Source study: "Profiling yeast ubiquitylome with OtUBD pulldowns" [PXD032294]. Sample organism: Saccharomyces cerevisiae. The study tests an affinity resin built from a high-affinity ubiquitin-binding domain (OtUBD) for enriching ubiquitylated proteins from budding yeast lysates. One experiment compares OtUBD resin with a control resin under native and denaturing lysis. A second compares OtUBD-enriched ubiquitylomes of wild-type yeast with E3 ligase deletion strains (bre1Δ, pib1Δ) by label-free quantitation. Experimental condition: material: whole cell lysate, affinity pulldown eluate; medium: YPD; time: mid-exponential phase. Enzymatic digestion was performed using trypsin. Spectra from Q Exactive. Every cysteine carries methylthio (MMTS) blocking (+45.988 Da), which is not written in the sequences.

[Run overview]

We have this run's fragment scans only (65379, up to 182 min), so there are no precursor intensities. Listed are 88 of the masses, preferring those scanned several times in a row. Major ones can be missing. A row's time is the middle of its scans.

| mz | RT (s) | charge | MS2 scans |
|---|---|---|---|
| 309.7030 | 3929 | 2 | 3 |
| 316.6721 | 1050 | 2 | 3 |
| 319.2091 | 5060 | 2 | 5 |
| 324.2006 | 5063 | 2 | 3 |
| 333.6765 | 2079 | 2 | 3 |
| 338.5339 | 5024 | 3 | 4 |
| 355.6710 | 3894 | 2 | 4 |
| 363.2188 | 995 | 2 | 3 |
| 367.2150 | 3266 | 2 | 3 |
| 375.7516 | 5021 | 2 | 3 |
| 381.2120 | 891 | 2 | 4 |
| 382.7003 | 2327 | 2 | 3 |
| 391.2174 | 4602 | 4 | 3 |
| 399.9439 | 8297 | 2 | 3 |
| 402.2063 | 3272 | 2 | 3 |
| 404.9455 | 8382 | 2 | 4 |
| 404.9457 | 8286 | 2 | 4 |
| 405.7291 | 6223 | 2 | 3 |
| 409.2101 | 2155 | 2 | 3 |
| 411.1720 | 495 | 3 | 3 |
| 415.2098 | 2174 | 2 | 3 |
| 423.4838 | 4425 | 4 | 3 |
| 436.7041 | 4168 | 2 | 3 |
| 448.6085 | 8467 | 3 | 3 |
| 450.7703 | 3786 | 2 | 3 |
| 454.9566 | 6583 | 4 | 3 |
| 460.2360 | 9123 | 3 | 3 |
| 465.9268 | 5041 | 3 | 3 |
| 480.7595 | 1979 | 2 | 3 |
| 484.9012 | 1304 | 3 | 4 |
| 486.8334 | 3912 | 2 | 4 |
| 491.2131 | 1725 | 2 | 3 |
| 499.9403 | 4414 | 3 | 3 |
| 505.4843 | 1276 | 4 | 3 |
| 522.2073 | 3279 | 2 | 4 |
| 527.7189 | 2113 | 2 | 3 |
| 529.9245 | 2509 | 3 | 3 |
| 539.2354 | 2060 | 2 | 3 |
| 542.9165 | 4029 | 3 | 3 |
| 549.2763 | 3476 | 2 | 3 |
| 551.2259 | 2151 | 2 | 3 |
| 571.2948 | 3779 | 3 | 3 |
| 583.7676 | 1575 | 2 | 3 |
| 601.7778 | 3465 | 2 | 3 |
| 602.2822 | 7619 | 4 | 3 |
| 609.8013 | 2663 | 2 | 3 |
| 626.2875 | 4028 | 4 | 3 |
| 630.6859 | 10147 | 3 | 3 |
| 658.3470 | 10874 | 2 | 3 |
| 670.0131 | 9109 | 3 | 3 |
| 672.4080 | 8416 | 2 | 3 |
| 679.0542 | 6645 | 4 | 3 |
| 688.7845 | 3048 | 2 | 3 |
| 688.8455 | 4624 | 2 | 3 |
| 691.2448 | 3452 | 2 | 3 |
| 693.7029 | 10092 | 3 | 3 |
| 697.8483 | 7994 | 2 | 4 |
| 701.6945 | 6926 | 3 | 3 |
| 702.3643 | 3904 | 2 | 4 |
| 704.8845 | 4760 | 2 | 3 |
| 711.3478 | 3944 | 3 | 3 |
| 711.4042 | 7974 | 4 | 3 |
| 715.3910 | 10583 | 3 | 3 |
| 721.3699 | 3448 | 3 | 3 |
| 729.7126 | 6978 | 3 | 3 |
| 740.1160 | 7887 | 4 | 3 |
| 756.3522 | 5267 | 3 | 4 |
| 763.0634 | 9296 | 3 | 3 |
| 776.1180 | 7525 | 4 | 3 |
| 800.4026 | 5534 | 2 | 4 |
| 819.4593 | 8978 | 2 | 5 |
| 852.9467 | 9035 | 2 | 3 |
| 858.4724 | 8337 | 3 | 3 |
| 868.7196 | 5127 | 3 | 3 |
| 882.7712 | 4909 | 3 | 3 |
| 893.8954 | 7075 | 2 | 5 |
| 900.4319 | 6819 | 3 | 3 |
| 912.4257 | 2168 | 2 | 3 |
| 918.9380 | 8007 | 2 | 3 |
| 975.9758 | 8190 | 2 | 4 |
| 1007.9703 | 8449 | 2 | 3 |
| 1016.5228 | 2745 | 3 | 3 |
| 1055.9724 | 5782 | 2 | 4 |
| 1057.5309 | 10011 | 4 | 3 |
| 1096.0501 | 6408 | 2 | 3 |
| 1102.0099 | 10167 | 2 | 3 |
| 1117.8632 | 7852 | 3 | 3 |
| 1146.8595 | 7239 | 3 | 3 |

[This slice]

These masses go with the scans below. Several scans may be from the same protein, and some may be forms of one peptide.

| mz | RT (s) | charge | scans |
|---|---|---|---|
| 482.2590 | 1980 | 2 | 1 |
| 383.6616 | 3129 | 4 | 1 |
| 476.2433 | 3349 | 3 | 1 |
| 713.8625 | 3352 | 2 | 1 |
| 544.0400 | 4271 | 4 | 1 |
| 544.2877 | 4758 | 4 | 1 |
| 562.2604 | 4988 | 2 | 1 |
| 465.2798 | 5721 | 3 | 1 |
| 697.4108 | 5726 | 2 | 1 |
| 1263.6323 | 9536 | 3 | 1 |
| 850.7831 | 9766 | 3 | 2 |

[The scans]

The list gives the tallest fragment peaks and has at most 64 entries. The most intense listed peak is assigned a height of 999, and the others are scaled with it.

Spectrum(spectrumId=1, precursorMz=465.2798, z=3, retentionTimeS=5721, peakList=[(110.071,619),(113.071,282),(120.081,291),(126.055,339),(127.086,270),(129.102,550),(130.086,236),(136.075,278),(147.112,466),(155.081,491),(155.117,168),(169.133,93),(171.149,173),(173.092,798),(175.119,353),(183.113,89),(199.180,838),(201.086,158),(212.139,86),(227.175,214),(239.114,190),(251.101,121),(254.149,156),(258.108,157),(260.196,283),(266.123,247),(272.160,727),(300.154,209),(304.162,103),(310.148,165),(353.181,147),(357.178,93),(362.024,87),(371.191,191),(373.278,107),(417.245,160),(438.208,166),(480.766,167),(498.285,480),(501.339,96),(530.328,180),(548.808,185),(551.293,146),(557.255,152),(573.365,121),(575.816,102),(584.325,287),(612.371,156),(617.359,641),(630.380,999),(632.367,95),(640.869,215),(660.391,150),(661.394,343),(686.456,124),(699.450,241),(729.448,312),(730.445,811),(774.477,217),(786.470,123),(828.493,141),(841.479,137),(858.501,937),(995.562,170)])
Likeliest peptide: ILATHQLSLIER
Match confidence: 90%
Peak assignments:
858.501,y(7)
199.180,a(2)
730.445,y(6)
617.359,y(5)
110.071,imm. H
498.285,y(8)^2
175.119,y(1)
584.325,y(10)^2
640.869,y(11)^2
227.175,b(2)
548.808,y(9)^2
530.328,y(4)
995.562,y(8)
438.208,internal ATHQ
310.148,internal ATH
417.245,y(3)
841.479,y(7)-17
304.162,y(2)
575.816,y(10)-17^2

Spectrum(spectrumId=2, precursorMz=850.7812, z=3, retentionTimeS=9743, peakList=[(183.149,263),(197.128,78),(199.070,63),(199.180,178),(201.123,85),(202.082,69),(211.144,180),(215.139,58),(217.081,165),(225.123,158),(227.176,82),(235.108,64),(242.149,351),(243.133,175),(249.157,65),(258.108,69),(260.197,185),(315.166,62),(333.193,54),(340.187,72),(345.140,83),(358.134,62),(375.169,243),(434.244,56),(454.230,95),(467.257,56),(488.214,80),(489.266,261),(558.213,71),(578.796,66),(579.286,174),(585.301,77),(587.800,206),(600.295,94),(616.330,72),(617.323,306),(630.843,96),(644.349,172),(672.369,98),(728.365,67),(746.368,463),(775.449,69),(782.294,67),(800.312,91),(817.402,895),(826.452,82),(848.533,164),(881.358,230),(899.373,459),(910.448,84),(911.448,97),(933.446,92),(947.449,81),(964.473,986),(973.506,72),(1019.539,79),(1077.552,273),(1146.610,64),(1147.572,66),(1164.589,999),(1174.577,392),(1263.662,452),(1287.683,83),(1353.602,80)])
Likeliest peptide: none found

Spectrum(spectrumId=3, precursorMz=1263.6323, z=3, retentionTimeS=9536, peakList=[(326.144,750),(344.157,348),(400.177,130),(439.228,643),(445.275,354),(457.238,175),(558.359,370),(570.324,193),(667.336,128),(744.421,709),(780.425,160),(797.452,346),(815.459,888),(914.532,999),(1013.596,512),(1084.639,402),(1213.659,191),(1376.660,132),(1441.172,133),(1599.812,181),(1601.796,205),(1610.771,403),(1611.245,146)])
Likeliest peptide: NQTLINLLQFSSQNSEKEDEEQEAVVAGELGQLK
Match confidence: 90%
Peak assignments:
914.532,y(9)
815.459,y(8)
326.144,b(3)-18
744.421,y(7)
439.228,b(4)-18
1013.596,y(10)
1084.639,y(11)
558.359,y(5)
445.275,y(4)
344.157,b(3)
797.452,b(7)
570.324,b(5)
1213.659,y(12)
1599.812,y(15)
457.238,b(4)
780.425,b(7)-17
667.336,b(6)-17

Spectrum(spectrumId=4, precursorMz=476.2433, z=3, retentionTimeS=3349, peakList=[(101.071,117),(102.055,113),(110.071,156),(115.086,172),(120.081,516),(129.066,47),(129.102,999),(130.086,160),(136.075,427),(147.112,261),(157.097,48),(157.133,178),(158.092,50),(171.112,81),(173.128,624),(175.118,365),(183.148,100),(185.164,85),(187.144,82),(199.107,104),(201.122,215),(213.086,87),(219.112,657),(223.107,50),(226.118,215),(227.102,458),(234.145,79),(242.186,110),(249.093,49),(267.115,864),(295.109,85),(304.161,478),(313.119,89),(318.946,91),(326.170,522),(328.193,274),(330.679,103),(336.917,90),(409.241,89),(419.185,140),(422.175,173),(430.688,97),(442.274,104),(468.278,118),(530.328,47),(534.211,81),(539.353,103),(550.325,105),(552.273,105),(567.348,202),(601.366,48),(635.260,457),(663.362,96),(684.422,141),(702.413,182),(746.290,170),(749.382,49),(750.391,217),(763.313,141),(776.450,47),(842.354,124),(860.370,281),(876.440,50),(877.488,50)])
Likeliest peptide: KIPEVPQTDDER
Match confidence: 99%
Peak assignments:
326.170,internal PEV
304.161,y(2)
635.260,y(5)
175.118,y(1)
860.370,y(7)
567.348,b(5)
422.175,y(7)-17^2
746.290,y(6)-17
763.313,y(6)
419.185,y(3)
842.354,y(7)-18
468.278,b(4)
101.071,imm. Q
102.055,imm. E
242.186,b(2)
550.325,b(5)-17
539.353,a(5)
430.688,y(7)^2
534.211,y(4)
158.092,y(1)-17

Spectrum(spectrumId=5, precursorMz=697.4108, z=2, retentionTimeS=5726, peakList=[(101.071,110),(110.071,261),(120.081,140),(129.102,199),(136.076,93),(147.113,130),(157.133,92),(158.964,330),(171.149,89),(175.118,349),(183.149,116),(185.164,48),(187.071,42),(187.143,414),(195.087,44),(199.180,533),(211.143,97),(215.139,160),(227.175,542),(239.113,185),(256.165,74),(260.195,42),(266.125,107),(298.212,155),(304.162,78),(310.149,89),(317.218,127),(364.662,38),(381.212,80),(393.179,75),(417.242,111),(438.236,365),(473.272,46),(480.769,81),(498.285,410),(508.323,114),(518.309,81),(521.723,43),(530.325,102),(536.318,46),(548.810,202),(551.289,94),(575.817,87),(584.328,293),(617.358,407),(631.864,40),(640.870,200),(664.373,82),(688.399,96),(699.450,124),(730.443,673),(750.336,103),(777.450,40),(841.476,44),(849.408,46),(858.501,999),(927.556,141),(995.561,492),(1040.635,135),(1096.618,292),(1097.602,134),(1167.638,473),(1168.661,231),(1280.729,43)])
The same neutral mass as scan 1, in a different charge state and at about the same time. Shared peaks include scan 1's y(5), y(6), y(7), y(8), y(8)^2, y(9)^2, y(10)^2 and y(11)^2.
Likeliest peptide: ILATHQLSLIER
Match confidence: 99%
Peak assignments:
858.501,y(7)
730.443,y(6)
227.175,b(2)
199.180,a(2)
995.561,y(8)
1167.638,y(10)
498.285,y(8)^2
617.358,y(5)
175.118,y(1)
584.328,y(10)^2
1096.618,y(9)
110.071,imm. H
548.810,y(9)^2
640.870,y(11)^2
239.113,internal TH
298.212,b(3)
508.323,a(5)
417.242,y(3)
101.071,imm. Q
266.125,internal HQ
530.325,y(4)
688.399,parent-18^2
310.149,internal ATH
575.817,y(10)-17^2
664.373,b(6)
518.309,b(5)-18
304.162,y(2)
536.318,b(5)
841.476,y(7)-17
1280.729,y(11)
631.864,y(11)-18^2
777.450,b(7)

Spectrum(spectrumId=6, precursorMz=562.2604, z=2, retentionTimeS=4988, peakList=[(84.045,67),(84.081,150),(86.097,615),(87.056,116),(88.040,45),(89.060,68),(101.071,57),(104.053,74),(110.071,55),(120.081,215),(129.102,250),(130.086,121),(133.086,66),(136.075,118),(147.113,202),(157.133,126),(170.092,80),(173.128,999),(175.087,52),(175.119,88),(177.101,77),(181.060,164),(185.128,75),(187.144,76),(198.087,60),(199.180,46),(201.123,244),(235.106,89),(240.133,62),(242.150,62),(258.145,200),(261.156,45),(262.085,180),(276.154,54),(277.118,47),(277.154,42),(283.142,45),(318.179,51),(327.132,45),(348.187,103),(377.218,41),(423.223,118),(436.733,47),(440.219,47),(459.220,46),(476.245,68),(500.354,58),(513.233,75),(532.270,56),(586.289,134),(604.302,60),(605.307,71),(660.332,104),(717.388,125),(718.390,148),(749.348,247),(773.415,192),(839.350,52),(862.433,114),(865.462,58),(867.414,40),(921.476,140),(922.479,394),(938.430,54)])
Likeliest peptide: NM(+15.99)IYYFEK
Match confidence: 99%
Peak assignments:
86.097,imm. L/I
129.102,y(1)-18
749.348,y(5)
120.081,imm. F
147.113,y(1)
258.145,y(2)-18
262.085,b(2)
84.081,imm. K-17
586.289,y(4)
130.086,y(1)-17
136.075,imm. Y
423.223,y(3)
87.056,a(1)
862.433,y(6)
104.053,imm. M
84.045,imm. E-18
198.087,b(2)-64
276.154,y(2)
440.219,internal IYY
Further peaks fit a co-eluting peptide: SLGFLQQSNK (2+, m/z 561.30): b(2) 201.123, y(2) 261.156, y(3) 348.187, y(4) 476.245, y(5) 604.302, y(6) 717.388, y(8) 921.476

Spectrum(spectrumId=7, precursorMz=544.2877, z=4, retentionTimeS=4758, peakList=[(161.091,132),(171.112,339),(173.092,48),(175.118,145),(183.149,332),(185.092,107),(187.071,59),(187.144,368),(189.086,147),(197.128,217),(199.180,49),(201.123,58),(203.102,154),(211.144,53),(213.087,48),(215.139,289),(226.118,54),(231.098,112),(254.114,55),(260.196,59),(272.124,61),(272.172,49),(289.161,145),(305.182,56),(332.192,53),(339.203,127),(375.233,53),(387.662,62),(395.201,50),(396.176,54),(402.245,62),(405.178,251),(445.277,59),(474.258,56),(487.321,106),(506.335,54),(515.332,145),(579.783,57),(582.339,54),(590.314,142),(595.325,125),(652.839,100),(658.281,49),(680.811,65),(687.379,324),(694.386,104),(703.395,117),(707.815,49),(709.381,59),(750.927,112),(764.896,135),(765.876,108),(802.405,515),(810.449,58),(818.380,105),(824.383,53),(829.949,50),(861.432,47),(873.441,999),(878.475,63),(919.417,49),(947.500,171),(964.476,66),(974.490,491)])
Likeliest peptide: STTEPIQLN(+0.98)NKHDLHLGQK
Match confidence: 90%
Other contenders: STTEPIQLNN(+0.98)KHDLHLGQK (confidence 5%)
Peak assignments under the best match:
947.500,y(8)
189.086,b(2)
764.896,y(13)-17^2
161.091,a(2)
595.325,y(10)^2
652.839,y(11)^2
878.475,y(15)^2
272.124,b(3)-18
445.277,y(4)
709.381,y(12)^2
810.449,y(7)
474.258,y(8)^2
582.339,y(5)
332.192,y(3)
829.949,y(14)^2

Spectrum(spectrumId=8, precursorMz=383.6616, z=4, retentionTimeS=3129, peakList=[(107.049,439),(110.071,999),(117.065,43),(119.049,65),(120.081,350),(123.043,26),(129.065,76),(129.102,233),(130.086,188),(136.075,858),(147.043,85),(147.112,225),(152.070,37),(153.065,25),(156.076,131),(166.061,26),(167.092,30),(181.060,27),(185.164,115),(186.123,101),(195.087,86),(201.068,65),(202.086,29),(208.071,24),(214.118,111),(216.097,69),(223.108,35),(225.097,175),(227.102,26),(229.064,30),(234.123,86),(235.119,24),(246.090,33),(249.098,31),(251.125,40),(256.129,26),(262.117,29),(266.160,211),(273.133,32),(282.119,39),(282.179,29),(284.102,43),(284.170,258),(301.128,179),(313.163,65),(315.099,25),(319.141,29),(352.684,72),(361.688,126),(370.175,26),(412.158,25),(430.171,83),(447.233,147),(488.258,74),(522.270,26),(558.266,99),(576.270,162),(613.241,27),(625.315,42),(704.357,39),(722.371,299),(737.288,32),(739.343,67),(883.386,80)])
Likeliest peptide: no peptide assigned

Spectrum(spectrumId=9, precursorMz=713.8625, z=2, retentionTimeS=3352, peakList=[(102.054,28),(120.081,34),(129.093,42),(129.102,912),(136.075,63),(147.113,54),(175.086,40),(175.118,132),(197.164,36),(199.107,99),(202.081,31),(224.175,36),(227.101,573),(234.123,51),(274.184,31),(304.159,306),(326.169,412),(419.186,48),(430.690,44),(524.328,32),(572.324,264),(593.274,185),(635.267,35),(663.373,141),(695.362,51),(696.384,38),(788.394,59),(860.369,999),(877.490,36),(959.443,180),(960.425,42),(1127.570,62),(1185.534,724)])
The same neutral mass as scan 4, at another charge and at about the same time. The peaks in common include that scan's y(1), y(2), y(3), y(5), y(7) and y(7)^2.
Likeliest peptide: KIPEVPQTDDER
Match confidence: 99%
Peak assignments:
860.369,y(7)
1185.534,y(10)
227.101,internal PE
326.169,internal PEV
304.159,y(2)
593.274,y(10)^2
959.443,y(8)
175.118,y(1)
199.107,internal PE-28
419.186,y(3)
430.690,y(7)^2
224.175,b(2)-18
635.267,y(5)
102.054,imm. E

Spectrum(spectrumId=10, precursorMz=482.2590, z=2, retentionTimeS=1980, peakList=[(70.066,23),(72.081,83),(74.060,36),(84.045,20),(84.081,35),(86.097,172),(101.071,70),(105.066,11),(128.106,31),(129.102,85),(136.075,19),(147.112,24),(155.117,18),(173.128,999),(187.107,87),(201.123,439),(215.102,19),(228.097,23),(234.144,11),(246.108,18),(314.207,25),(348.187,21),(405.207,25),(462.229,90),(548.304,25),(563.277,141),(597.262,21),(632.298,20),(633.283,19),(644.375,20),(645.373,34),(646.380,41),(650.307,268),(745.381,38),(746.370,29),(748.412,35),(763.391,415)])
Likeliest peptide: TVLSTGGNSK
Match confidence: 99%
Peak assignments:
173.128,a(2)
201.123,b(2)
763.391,y(8)
650.307,y(7)
86.097,imm. L/I
563.277,y(6)
462.229,y(5)
129.102,y(1)-18
72.081,imm. V
745.381,y(8)-18
74.060,a(1)
84.081,imm. K-17
746.370,y(8)-17
405.207,y(4)
314.207,b(3)
147.112,y(1)
228.097,internal STG-18
348.187,y(3)
632.298,y(7)-18
633.283,y(7)-17
246.108,internal STG
234.144,y(2)

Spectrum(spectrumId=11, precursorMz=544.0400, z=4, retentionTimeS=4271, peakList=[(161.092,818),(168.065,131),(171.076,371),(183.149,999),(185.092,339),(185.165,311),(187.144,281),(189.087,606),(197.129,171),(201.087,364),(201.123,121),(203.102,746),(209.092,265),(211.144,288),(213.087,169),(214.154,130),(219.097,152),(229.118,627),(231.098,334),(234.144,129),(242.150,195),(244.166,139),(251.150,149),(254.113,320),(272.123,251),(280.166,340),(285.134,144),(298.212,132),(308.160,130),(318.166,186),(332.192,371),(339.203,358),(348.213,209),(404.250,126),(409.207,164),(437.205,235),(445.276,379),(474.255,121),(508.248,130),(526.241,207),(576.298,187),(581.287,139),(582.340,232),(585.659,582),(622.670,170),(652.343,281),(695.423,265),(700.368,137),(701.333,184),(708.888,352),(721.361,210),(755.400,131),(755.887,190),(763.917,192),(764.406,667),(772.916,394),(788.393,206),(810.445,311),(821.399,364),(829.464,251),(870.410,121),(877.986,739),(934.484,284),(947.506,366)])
Compared with scan 7, the neutral mass is about 0.99 Da lighter. The peaks in common include scan 7's b(2), y(3), y(4), y(5), y(7), y(8) and y(8)^2. Shifted by that mass, divided by the ion's charge: scan 7's y(11)^2 to 652.343, y(12)^2 to 708.888, y(14)^2 to 829.464, y(15)^2 to 877.986.
Likeliest peptide: STTEPIQLNNKHDLHLGQK
Match confidence: 99%
Peak assignments:
183.149,internal PI-28
161.092,a(2)
203.102,internal TT
877.986,y(15)^2
764.406,y(13)-17^2
229.118,internal DL
189.087,b(2)
585.659,y(15)^3
772.916,y(13)^2
445.276,y(4)
171.076,b(2)-18
332.192,y(3)
947.506,y(8)
339.203,internal PIQ
708.888,y(12)^2
185.092,internal TT-18
231.098,internal TE
810.445,y(7)
211.144,internal PI
652.343,y(11)^2
695.423,y(6)
829.464,y(14)^2
272.123,b(3)-18
582.340,y(5)
348.213,y(6)^2
242.150,internal IQ
763.917,y(13)-18^2
213.087,internal TE-18
251.150,internal LH
700.368,y(12)-17^2
214.154,internal IQ-28
474.255,y(8)^2
201.123,internal DL-28

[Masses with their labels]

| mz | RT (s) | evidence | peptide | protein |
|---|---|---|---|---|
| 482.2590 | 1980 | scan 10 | TVLSTGGNSK | PTC3 |
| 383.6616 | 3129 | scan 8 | no label | - |
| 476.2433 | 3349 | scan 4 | KIPEVPQTDDER | YOR1 |
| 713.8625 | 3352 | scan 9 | KIPEVPQTDDER | YOR1 |
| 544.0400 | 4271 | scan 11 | STTEPIQLNNKHDLHLGQK | TY1B-JR2 (or a close relative) |
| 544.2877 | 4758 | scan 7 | STTEPIQLN(+0.98)NKHDLHLGQK (site uncertain) | TY1B-JR2 (or a close relative) |
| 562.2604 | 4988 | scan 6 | NM(+15.99)IYYFEK | YOR1 |
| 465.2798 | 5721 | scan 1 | ILATHQLSLIER | YOR1 |
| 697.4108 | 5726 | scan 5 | ILATHQLSLIER | YOR1 |
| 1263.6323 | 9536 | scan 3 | NQTLINLLQFSSQNSEKEDEEQEAVVAGELGQLK | YOR1 |
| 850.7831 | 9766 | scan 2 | no label | - |

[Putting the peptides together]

- Scans 1, 3, 4, 5, 6 and 9: 4 peptides of Oligomycin resistance ATP-dependent permease YOR1 (YOR1, P53049). These scans cover residues 94-105, 160-167, 763-774 and 799-832 of its 1477 residues.